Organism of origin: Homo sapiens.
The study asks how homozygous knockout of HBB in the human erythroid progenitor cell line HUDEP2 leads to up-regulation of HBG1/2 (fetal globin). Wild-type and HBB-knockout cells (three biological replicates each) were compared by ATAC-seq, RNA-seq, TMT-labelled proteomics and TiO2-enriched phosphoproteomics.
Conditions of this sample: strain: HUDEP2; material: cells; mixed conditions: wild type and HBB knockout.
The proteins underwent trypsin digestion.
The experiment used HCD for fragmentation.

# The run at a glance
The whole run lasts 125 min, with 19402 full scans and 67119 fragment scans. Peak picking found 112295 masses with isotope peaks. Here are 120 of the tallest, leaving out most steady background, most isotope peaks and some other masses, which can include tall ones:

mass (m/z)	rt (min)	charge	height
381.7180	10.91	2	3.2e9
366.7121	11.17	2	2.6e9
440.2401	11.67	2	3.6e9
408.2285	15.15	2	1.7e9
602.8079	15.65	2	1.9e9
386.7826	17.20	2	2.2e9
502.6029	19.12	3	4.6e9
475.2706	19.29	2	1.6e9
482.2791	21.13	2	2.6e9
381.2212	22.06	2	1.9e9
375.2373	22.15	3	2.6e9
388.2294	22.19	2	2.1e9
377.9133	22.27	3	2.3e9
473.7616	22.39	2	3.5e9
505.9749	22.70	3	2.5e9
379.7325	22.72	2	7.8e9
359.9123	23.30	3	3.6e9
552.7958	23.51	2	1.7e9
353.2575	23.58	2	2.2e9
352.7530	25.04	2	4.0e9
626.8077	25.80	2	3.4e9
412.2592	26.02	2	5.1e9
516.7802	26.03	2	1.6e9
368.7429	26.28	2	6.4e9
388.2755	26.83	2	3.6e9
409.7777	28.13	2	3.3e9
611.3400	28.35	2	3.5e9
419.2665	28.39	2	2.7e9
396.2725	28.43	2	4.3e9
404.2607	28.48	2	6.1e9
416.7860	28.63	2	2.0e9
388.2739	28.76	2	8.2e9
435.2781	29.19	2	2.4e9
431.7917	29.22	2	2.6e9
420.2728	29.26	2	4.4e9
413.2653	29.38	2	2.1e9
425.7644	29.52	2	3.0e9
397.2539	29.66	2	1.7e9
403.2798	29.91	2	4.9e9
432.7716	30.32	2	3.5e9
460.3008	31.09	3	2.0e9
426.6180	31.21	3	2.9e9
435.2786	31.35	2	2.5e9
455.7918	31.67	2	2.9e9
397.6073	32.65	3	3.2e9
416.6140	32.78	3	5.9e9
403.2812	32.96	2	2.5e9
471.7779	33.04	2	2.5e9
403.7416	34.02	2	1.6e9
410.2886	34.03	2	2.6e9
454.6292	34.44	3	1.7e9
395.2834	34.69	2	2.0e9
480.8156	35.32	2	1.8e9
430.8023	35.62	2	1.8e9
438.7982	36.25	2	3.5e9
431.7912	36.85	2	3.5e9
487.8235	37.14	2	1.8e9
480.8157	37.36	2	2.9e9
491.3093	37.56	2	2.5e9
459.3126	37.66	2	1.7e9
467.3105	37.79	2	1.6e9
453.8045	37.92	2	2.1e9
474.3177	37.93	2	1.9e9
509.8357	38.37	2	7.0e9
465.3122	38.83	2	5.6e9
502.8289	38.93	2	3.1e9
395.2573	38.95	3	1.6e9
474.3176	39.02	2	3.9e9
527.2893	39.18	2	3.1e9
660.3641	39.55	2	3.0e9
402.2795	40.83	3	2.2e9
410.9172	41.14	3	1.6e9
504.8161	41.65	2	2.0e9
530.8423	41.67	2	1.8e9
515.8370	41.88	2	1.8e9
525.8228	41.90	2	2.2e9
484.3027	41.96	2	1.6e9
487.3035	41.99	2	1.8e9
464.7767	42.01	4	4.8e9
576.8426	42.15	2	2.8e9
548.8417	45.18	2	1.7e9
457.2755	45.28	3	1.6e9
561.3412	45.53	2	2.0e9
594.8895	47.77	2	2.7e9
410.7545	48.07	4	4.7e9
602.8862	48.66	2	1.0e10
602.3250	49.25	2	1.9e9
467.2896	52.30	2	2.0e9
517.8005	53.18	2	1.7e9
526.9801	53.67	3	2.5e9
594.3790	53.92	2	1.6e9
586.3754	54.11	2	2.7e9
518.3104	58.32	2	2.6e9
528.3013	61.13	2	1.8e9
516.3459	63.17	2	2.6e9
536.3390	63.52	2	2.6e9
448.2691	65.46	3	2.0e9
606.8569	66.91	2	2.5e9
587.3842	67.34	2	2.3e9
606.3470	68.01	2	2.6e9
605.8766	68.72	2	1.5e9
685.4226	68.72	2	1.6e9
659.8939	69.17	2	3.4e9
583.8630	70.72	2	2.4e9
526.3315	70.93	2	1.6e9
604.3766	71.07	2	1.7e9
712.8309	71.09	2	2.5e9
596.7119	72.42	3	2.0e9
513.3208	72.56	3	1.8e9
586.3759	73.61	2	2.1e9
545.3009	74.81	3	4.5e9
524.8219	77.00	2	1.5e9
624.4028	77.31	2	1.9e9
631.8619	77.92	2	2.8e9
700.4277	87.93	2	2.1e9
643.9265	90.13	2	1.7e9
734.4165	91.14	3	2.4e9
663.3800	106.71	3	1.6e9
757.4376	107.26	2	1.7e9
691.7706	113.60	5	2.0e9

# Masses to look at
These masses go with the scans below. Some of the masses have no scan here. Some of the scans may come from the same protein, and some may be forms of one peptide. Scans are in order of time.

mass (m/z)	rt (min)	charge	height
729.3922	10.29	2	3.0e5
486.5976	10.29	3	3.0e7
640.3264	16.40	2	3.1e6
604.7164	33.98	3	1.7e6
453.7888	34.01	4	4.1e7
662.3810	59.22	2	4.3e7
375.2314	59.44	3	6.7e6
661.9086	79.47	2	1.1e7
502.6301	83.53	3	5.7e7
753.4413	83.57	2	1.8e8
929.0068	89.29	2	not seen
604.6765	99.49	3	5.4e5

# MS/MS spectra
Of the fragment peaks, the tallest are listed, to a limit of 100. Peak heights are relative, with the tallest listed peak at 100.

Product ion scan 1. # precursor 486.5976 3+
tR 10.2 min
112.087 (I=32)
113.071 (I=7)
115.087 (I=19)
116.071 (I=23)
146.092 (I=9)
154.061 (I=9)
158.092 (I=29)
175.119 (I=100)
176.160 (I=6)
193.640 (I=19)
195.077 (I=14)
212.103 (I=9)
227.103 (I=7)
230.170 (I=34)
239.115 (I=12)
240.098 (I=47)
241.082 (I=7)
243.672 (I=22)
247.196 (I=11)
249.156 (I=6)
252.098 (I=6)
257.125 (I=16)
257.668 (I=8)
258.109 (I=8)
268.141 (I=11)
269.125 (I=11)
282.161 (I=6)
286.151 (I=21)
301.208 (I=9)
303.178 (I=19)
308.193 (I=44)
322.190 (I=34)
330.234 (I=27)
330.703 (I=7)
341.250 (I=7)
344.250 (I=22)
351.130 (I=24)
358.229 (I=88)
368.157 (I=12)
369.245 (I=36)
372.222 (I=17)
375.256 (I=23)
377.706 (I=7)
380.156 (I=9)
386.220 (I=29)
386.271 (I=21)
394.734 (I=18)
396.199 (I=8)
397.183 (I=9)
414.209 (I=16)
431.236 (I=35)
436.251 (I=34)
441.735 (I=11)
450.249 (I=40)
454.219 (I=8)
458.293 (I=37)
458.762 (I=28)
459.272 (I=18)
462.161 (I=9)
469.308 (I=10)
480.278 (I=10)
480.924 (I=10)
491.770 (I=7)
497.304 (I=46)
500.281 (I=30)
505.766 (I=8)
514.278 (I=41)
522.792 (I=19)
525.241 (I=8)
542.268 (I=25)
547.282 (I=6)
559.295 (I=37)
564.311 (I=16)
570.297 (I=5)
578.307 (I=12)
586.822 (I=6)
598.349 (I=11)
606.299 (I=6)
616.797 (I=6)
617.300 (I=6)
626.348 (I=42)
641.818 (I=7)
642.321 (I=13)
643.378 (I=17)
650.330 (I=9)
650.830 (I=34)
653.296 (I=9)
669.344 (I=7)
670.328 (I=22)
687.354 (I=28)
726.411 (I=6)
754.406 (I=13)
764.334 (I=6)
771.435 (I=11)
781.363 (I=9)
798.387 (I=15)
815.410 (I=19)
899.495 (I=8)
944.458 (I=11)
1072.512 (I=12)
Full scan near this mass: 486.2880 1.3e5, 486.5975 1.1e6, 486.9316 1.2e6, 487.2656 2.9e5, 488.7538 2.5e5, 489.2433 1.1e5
Labelled peaks: 112.087 [imm R-NH3]; 158.092 [y1-NH3]; 175.119 [y1]; 193.640 [b1^2+]; 230.170 [tag ion]; 240.098 [internal QE-H2O]; 249.156 [b2-NH3^2+]; 257.125 [internal QQ]; 257.668 [b2^2+]; 258.109 [internal QE]; 286.151 [y2-NH3]; 303.178 [y2]; 322.190 [b3^2+]; 377.706 [b4-NH3^2+]; 386.220 [b4^2+]; 386.271 [b1]; 414.209 [y3-NH3]; 431.236 [y3]; 441.735 [b5-NH3^2+]; 450.249 [b5^2+]; 480.924 [precursor-NH3^3+]; 497.304 [b2-NH3]; 505.766 [b6-NH3^2+]; 514.278 [b6^2+]; 542.268 [y4-NH3]; 559.295 [y4]; 578.307 [b7^2+]; 626.348 [b3-NH3]; 643.378 [b3]; 670.328 [y5-NH3]; 687.354 [y5]; 754.406 [b4-NH3]; 771.435 [b4]; 798.387 [y6-NH3]; 815.410 [y6]; 899.495 [b5]; 944.458 [y7]; 1072.512 [y8]
Rank 1: (tmt)-RQEQQQQQR
Chance of being right: 99%
Source protein: Bromodomain-containing protein 4 (BRD4, O60885)

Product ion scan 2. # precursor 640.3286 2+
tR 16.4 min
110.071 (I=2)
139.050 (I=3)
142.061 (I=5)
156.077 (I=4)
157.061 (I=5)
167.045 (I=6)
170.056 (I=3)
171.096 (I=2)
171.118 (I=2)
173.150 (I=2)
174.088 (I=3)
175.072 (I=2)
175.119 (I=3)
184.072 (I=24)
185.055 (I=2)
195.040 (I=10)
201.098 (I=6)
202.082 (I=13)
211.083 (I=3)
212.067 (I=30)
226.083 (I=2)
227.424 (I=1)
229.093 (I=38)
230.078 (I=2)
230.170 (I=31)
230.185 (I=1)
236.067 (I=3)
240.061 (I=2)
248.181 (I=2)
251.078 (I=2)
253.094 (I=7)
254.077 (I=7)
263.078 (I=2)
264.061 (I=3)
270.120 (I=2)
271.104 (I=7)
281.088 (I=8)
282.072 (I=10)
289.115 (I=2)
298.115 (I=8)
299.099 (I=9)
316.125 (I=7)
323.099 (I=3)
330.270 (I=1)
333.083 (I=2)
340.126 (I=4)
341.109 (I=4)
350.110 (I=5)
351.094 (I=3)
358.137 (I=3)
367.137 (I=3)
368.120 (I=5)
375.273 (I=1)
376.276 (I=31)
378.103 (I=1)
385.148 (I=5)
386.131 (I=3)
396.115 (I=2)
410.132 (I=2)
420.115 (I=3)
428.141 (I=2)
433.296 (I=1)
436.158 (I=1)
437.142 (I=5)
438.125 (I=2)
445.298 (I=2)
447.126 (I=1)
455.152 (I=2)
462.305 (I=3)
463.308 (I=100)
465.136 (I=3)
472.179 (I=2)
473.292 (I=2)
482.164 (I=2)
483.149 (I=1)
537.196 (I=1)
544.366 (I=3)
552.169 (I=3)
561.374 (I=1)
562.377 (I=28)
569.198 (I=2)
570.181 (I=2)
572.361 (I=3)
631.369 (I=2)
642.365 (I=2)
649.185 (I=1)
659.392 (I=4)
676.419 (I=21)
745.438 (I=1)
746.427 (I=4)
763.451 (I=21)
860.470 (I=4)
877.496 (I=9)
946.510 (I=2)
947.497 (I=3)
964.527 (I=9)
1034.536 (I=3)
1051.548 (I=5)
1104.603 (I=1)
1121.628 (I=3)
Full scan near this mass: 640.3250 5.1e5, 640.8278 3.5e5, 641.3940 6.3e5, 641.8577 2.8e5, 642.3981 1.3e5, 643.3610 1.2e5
Labelled peaks: 157.061 [internal SS-H2O]; 174.088 [internal NS-CO]; 175.072 [internal SS]; 184.072 [internal NS-H2O]; 201.098 [a2]; 202.082 [internal NS]; 211.083 [b2-H2O]; 212.067 [b2-NH3]; 229.093 [b2]; 230.170 [tag ion]; 271.104 [internal NSS-H2O]; 289.115 [internal NSS]; 298.115 [b3-H2O]; 299.099 [b3-NH3]; 316.125 [b3]; 376.276 [y1]; 385.148 [b4-H2O]; 386.131 [b4-NH3]; 445.298 [y2-H2O]; 463.308 [y2]; 544.366 [y3-H2O]; 562.377 [y3]; 659.392 [y4-NH3]; 676.419 [y4]; 745.438 [y5-H2O]; 746.427 [y5-NH3]; 763.451 [y5]; 860.470 [y6-NH3]; 877.496 [y6]; 946.510 [y7-H2O]; 947.497 [y7-NH3]; 964.527 [y7]; 1034.536 [y8-NH3]
Rank 1: NNSSNSNVSK(tmt)
Chance of being right: 99%
Source protein: Bromodomain-containing protein 4 (BRD4, O60885)

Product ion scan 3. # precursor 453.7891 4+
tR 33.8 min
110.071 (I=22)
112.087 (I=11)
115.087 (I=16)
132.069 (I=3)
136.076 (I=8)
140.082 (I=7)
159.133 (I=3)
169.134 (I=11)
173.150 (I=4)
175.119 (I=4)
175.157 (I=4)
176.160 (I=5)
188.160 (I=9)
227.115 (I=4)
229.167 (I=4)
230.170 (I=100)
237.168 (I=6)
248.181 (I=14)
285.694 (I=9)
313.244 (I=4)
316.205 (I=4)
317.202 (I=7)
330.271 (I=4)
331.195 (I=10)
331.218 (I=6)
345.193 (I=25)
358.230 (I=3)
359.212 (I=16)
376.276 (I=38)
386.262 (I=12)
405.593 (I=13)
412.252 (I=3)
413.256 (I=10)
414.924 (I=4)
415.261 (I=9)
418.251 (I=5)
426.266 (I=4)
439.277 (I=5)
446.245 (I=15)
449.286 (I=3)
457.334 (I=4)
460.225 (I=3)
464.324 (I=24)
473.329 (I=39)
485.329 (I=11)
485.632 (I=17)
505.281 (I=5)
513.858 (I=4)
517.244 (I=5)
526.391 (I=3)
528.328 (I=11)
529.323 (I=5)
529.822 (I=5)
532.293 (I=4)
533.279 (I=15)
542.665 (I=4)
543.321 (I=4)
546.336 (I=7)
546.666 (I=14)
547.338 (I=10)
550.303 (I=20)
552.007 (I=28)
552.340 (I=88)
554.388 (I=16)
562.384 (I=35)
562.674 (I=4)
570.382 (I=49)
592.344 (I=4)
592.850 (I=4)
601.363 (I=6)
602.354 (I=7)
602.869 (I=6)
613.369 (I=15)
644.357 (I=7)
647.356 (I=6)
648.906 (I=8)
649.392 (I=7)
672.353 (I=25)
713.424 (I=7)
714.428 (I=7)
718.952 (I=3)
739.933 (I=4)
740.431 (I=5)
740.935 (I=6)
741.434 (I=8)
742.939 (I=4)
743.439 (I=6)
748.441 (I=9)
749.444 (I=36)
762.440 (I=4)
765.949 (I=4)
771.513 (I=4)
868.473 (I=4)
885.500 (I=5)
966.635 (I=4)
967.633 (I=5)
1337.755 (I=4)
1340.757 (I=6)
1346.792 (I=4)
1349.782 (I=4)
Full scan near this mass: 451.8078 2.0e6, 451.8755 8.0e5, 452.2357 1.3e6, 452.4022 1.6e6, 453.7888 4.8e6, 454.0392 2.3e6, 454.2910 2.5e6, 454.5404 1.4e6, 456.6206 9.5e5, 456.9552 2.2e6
Labelled peaks: 112.087 [imm R-NH3]; 230.170 [tag ion]; 237.168 [y2^2+]; 285.694 [y3^2+]; 331.218 [a1]; 345.193 [b4^2+]; 359.212 [b1]; 376.276 [y1]; 414.924 [b7^3+]; 418.251 [a2]; 446.245 [b2]; 449.286 [precursor-H2O^4+]; 464.324 [y4^2+]; 473.329 [y2]; 505.281 [a3]; 513.858 [y5^2+]; 533.279 [b3]; 554.388 [internal PVK(tmt)]; 562.384 [y6^2+]; 570.382 [y3]; 613.369 [b7-NH3^2+]; 672.353 [b4-NH3]; 718.952 [y9-NH3^2+]; 868.473 [b6-NH3]; 885.500 [b6]
Rank 1: (tmt)-ESSRPVK(tmt)PPK(tmt)
Chance of being right: 99%
Source protein: Bromodomain-containing protein 4 (BRD4, O60885)

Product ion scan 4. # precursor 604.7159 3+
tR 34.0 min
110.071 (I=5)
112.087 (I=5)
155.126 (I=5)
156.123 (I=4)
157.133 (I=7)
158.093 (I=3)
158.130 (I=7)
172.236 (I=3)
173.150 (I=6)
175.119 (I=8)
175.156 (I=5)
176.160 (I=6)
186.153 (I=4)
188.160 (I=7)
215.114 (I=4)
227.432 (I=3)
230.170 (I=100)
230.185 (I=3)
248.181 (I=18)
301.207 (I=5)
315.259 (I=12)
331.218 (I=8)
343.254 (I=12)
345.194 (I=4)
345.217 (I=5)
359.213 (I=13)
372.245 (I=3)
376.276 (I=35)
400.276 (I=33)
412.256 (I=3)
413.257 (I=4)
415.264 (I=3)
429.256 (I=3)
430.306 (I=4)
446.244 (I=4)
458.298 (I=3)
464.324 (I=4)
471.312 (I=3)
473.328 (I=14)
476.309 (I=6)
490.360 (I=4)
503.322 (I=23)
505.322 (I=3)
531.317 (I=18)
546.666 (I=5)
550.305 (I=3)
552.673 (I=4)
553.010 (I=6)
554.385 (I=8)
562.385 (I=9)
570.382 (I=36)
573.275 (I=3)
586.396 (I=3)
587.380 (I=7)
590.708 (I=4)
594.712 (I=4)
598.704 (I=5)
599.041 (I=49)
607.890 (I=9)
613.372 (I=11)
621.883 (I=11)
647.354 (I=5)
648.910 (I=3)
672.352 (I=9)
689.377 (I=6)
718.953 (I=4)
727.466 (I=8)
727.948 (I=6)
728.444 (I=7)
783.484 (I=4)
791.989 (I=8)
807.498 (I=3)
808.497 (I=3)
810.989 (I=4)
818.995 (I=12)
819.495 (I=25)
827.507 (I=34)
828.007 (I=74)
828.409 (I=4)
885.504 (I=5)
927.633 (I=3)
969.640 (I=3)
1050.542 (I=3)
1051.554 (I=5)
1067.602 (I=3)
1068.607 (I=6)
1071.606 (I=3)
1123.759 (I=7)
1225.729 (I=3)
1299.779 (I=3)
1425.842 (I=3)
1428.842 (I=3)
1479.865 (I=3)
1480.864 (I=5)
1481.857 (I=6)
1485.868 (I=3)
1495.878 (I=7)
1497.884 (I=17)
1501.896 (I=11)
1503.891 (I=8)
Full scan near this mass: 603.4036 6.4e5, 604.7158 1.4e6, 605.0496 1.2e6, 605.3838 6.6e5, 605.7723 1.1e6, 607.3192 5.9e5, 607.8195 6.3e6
Same neutral mass as scan 3, at another charge and at about the same time. Shared peaks include scan 3's b2, b4^2+, b6, y1, y2, y3, y4^2+ and y6^2+.
Labelled peaks: 112.087 [imm R-NH3]; 230.170 [tag ion]; 331.218 [a1]; 345.194 [b4^2+]; 359.213 [b1]; 376.276 [y1]; 446.244 [b2]; 464.324 [y4^2+]; 473.328 [y2]; 554.385 [internal PVK(tmt)]; 562.385 [y6^2+]; 570.382 [y3]; 599.041 [precursor-NH3^3+]; 613.372 [b7-NH3^2+]; 621.883 [b7^2+]; 672.352 [b4-NH3]; 689.377 [b4]; 718.953 [y9-NH3^2+]; 727.466 [y9^2+]; 885.504 [b6]; 927.633 [y4]; 1123.759 [y6]; 1225.729 [b7-NH3]
Rank 1: (tmt)-ESSRPVK(tmt)PPK(tmt)
Chance of being right: 99%
Source protein: Bromodomain-containing protein 4 (BRD4, O60885)

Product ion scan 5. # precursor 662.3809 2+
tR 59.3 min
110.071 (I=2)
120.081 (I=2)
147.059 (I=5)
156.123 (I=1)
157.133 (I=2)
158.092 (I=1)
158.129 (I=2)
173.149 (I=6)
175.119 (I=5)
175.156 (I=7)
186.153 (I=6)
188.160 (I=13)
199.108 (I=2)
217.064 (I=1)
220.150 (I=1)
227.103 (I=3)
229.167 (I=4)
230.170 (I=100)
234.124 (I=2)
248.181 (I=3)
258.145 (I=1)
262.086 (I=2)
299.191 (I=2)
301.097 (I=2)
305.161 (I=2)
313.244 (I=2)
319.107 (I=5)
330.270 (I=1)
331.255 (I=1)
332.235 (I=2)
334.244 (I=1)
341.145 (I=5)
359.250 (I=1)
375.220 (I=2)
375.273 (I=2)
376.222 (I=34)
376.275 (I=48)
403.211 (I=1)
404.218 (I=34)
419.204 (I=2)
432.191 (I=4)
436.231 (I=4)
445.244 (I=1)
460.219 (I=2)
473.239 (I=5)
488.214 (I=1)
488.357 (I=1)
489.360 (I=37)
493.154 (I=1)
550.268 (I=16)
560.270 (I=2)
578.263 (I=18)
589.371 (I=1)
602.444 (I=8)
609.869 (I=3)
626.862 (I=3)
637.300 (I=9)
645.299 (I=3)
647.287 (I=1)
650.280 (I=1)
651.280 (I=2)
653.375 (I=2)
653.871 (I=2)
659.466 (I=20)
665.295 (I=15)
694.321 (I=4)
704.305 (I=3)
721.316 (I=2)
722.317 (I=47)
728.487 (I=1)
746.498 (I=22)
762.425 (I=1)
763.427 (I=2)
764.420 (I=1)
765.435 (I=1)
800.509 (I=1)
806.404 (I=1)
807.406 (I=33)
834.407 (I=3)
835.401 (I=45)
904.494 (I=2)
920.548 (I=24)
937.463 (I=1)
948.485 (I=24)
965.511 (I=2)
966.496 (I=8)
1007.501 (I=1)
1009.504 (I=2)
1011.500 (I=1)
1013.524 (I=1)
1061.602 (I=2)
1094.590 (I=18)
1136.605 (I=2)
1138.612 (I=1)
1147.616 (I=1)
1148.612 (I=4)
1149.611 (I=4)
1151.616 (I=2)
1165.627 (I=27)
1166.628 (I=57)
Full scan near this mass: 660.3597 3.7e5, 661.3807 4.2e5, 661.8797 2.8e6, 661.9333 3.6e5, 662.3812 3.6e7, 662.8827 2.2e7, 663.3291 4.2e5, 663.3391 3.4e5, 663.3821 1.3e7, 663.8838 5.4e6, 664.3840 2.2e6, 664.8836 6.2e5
Labelled peaks: 230.170 [tag ion]; 258.145 [internal SGI]; 262.086 [internal C[+71.0371]S]; 301.097 [internal C[+71.0371]SG-H2O]; 319.107 [internal C[+71.0371]SG]; 359.250 [y1-NH3]; 376.222 [a1]; 376.275 [y1]; 404.218 [b1]; 432.191 [internal C[+71.0371]SGI]; 489.360 [y2]; 550.268 [a2]; 578.263 [b2]; 602.444 [y3]; 637.300 [a3]; 647.287 [b3-H2O]; 653.375 [precursor-H2O^2+]; 653.871 [precursor-NH3^2+]; 659.466 [y4]; 665.295 [b3]; 694.321 [a4]; 704.305 [b4-H2O]; 722.317 [b4]; 728.487 [y5-H2O]; 746.498 [y5]; 807.406 [a5]; 835.401 [b5]; 920.548 [y6]; 948.485 [b6]
Rank 1: [+229.1629]-C[+71.0371]C[+71.0371]SGILK[+229.1629]
Chance of being right: 90%
Source protein: Bromodomain-containing protein 4 (BRD4, O60885)

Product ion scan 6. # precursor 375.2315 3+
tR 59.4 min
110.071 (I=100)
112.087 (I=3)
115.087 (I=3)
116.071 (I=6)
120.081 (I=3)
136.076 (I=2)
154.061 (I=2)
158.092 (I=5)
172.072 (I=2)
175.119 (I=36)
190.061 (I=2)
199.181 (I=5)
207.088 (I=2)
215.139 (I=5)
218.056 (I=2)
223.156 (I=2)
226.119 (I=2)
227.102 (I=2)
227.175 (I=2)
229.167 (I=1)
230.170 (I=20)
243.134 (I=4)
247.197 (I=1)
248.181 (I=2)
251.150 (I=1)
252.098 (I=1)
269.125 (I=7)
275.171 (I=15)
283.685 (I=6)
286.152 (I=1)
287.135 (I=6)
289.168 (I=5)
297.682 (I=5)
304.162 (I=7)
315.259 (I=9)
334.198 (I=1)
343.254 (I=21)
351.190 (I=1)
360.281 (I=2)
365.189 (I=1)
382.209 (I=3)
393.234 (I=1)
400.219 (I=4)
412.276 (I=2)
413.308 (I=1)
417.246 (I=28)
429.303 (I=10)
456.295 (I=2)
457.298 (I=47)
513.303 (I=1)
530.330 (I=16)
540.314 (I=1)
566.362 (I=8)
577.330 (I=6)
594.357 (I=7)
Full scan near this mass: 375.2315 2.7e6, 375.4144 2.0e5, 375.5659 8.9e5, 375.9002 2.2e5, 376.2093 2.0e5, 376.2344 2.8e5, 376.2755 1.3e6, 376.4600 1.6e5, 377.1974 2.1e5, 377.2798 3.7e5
Labelled peaks: 110.071 [imm H]; 112.087 [imm R-NH3]; 158.092 [y1-NH3]; 175.119 [y1]; 199.181 [internal LL-CO]; 215.139 [internal LE-CO]; 223.156 [internal HL-CO]; 227.175 [internal LL]; 230.170 [tag ion]; 243.134 [internal LE]; 251.150 [internal HL]; 286.152 [y2-H2O]; 287.135 [y2-NH3]; 289.168 [b3-NH3^2+]; 297.682 [b3^2+]; 304.162 [y2]; 315.259 [a1]; 334.198 [y5^2+]; 343.254 [b1]; 400.219 [y3-NH3]; 417.246 [y3]; 429.303 [a2]; 457.298 [b2]; 513.303 [y4-NH3]; 530.330 [y4]; 566.362 [a3]; 577.330 [b3-NH3]; 594.357 [b3]
Rank 1: (tmt)-LNHLLER
Chance of being right: 99%
Source protein: GPI-anchor transamidase component GPAA1 (GPAA1, O43292)

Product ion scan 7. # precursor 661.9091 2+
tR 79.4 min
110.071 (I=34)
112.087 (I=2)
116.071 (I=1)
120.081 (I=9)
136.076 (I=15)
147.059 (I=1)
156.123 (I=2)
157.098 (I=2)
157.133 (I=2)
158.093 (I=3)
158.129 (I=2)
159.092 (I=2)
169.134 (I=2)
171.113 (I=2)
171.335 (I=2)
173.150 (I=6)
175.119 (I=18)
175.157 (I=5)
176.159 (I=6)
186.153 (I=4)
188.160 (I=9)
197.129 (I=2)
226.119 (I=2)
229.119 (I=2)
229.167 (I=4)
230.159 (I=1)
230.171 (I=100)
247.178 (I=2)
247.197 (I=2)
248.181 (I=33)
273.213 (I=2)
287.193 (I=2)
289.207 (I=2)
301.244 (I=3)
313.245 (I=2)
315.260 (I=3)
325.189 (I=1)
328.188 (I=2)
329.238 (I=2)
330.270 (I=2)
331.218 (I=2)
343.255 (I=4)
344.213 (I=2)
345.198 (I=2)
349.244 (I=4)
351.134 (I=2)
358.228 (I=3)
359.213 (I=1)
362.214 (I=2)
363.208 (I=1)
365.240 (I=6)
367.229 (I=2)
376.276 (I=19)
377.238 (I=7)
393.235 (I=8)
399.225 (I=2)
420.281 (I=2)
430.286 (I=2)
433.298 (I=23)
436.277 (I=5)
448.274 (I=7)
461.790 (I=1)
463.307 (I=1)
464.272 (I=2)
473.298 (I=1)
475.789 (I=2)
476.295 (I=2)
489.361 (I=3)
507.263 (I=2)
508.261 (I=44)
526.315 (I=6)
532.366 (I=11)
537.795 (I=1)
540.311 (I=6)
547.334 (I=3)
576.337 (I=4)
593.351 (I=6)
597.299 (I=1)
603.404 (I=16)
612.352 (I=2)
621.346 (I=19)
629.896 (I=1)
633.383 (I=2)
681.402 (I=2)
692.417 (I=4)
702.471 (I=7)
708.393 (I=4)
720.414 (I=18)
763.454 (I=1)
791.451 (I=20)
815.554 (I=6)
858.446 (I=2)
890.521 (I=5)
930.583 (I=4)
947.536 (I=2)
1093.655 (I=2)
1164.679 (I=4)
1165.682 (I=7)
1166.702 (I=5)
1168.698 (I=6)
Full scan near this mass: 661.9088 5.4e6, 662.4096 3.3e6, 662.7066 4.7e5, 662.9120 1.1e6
Labelled peaks: 136.076 [imm Y]; 230.171 [tag ion]; 328.188 [internal DLV]; 365.240 [a1]; 376.276 [y1]; 393.235 [b1]; 399.225 [internal DLVA]; 433.298 [y2]; 508.261 [b2]; 532.366 [y3]; 593.351 [a3]; 603.404 [y4]; 621.346 [b3]; 692.417 [a4]; 702.471 [y5]; 720.414 [b4]; 763.454 [a5]; 791.451 [b5]; 815.554 [y6]; 890.521 [b6]; 930.583 [y7]; 947.536 [b7]
Rank 1: (tmt)-YDLVAVGK(tmt)
Chance of being right: 99%
Source protein: GPI-anchor transamidase component GPAA1 (GPAA1, O43292)

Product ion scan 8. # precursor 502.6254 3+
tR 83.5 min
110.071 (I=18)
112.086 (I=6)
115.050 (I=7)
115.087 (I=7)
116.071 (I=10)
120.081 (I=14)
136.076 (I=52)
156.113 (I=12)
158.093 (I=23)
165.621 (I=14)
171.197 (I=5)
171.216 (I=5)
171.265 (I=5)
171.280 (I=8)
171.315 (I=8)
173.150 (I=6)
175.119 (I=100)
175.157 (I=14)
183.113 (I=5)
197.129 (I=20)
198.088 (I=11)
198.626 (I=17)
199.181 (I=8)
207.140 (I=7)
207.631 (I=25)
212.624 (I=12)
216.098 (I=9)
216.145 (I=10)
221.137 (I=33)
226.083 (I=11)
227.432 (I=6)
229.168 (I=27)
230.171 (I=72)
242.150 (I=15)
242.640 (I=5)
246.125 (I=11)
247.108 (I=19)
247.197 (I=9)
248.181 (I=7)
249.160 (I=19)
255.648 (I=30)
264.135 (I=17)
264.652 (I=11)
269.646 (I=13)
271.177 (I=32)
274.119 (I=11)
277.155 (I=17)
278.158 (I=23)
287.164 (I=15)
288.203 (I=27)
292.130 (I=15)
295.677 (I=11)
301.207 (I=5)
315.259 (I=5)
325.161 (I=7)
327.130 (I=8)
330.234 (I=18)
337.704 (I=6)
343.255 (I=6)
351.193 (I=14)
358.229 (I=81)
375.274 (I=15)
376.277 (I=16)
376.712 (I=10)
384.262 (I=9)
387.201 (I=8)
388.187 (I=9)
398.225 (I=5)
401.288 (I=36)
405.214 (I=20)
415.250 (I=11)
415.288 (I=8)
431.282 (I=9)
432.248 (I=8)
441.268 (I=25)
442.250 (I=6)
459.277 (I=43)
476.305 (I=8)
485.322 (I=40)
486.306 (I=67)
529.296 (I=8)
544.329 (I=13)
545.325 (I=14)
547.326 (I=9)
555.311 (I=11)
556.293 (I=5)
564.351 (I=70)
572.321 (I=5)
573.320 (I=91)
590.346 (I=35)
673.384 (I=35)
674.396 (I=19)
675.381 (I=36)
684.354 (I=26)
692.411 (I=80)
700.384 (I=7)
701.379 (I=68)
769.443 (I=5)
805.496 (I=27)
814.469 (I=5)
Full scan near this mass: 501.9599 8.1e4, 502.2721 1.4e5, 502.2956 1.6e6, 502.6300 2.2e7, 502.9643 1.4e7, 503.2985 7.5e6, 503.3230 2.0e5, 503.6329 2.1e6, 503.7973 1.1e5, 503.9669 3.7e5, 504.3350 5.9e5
Labelled peaks: 112.086 [imm R-NH3]; 136.076 [imm Y]; 158.093 [y1-NH3]; 175.119 [y1]; 198.088 [internal TN-H2O]; 216.098 [internal TN]; 230.171 [tag ion]; 242.150 [internal QL]; 249.160 [internal YL-CO]; 264.135 [internal QY-CO]; 271.177 [y2-NH3]; 277.155 [internal YL]; 288.203 [y2]; 292.130 [internal QY]; 330.234 [a1]; 358.229 [b1]; 384.262 [y3-NH3]; 401.288 [y3]; 405.214 [internal LQY]; 431.282 [a2]; 441.268 [b2-H2O]; 442.250 [b2-NH3]; 459.277 [b2]; 545.325 [a3]; 547.326 [y4-NH3]; 555.311 [b3-H2O]; 556.293 [b3-NH3]; 564.351 [y4]; 573.320 [b3]; 673.384 [a4]; 675.381 [y5-NH3]; 684.354 [b4-NH3]; 692.411 [y5]; 701.379 [b4]; 805.496 [y6]; 814.469 [b5]
Rank 1: (tmt)-QTNQLQYLLR
Chance of being right: 99%
Source protein: Bromodomain-containing protein 4 (BRD4, O60885)

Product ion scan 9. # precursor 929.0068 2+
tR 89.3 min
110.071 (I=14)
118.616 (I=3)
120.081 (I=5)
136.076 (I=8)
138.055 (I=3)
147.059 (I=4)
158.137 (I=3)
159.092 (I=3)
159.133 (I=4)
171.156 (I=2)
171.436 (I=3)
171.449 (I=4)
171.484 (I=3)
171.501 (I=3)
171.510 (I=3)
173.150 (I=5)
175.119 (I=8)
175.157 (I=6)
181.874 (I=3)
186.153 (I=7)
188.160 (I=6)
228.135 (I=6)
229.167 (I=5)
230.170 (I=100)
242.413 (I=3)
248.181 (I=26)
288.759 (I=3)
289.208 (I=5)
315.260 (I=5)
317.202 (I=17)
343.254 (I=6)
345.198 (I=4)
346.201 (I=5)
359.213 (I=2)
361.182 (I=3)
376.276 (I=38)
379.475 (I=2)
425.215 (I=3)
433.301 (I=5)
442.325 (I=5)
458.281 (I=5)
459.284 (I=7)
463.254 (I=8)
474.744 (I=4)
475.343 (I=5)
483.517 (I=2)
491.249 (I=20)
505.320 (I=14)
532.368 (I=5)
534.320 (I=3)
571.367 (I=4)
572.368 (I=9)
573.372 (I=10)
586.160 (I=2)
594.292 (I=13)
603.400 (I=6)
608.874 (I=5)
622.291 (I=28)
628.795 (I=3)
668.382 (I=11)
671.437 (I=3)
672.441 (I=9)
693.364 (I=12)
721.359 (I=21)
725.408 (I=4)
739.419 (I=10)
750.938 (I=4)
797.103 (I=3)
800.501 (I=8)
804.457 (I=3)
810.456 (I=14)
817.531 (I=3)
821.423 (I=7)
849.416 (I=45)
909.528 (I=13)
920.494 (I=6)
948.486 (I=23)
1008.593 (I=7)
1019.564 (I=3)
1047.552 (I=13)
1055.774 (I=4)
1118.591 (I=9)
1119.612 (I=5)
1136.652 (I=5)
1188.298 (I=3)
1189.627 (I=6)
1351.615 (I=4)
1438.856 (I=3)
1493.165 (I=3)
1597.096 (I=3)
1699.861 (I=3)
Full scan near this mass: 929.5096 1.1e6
Labelled peaks: 136.076 [imm Y]; 228.135 [internal VQ]; 230.170 [tag ion]; 289.208 [a1]; 317.202 [b1]; 376.276 [y1]; 463.254 [a2]; 491.249 [b2]; 505.320 [y2]; 594.292 [a3]; 622.291 [b3]; 668.382 [y3]; 693.364 [a4]; 721.359 [b4]; 739.419 [y4]; 810.456 [y5]; 821.423 [a5]; 849.416 [b5]; 909.528 [y6]; 920.494 [precursor-NH3^2+]; 948.486 [b6]; 1008.593 [y7]; 1019.564 [a7]; 1047.552 [b7]; 1118.591 [b8]; 1136.652 [y8]; 1189.627 [b9]
Rank 1: [+229.1629]-SC[+71.0371]MVQVVAAYEK[+229.1629]
Chance of being right: 90%
Source protein: Conserved oligomeric Golgi complex subunit 1 (COG1, Q8WTW3)

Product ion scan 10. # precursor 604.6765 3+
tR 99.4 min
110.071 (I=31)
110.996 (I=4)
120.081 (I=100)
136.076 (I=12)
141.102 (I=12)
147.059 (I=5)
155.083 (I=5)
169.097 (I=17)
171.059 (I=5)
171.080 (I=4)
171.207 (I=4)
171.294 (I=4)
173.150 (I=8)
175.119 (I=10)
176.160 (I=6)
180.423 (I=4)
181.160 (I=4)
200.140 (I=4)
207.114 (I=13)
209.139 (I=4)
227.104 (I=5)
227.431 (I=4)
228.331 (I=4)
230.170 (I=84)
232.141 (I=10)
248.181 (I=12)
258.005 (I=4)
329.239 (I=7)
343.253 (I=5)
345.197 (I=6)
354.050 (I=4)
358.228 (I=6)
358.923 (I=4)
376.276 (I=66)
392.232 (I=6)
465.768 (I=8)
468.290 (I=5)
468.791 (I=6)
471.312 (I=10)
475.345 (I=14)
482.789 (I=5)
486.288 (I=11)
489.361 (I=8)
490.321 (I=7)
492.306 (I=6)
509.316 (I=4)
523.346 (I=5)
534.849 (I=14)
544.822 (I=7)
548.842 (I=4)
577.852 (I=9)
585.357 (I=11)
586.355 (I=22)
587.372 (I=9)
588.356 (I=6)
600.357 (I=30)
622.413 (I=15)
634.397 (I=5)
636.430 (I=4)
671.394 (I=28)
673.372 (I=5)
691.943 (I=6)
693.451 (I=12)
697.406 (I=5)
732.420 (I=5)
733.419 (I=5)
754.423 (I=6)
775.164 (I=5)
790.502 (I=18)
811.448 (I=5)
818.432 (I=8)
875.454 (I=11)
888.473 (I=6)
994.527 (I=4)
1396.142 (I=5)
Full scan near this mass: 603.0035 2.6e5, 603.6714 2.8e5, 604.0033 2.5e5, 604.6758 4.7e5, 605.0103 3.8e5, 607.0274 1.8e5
Labelled peaks: 120.081 [imm F]; 230.170 [tag ion]; 358.228 [b1]; 376.276 [y1]; 471.312 [b2]; 475.345 [y2]; 600.357 [b3]; 622.413 [y3]; 671.394 [b4]; 693.451 [y4]; 790.502 [y5]; 811.448 [b6-CH4SO]; 818.432 [b5]; 875.454 [b6]
Rank 1: (tmt)-QIEAM(ox)GFPAFVK(tmt)
Chance of being right: 99%
Source protein: Copper-transporting ATPase 1 (ATP7A, Q04656)

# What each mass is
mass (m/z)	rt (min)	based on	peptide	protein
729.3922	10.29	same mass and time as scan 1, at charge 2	(tmt)-RQEQQQQQR	BRD4
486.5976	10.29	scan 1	(tmt)-RQEQQQQQR	BRD4
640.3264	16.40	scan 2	NNSSNSNVSK(tmt)	BRD4
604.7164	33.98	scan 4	(tmt)-ESSRPVK(tmt)PPK(tmt)	BRD4
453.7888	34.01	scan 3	(tmt)-ESSRPVK(tmt)PPK(tmt)	BRD4
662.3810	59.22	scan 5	[+229.1629]-C[+71.0371]C[+71.0371]SGILK[+229.1629]	BRD4
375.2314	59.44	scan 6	(tmt)-LNHLLER	GPAA1
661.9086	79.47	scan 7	(tmt)-YDLVAVGK(tmt)	GPAA1
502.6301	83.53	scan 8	(tmt)-QTNQLQYLLR	BRD4
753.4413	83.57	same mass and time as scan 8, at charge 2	(tmt)-QTNQLQYLLR	BRD4
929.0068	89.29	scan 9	[+229.1629]-SC[+71.0371]MVQVVAAYEK[+229.1629]	COG1
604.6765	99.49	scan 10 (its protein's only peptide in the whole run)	(tmt)-QIEAM(ox)GFPAFVK(tmt)	ATP7A (rests on one peptide)

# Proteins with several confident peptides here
- Scans 1, 2, 3, 4, 5 and 8: 5 peptides of Bromodomain-containing protein 4 (BRD4, O60885). These scans cover residues 59-68, 323-332, 356-362, 576-585 and 1282-1290 of its 1362 residues.
- Scans 6 and 7: 2 peptides of GPI-anchor transamidase component GPAA1 (GPAA1, O43292). These scans cover residues 330-337 and 346-352 of its 621 residues.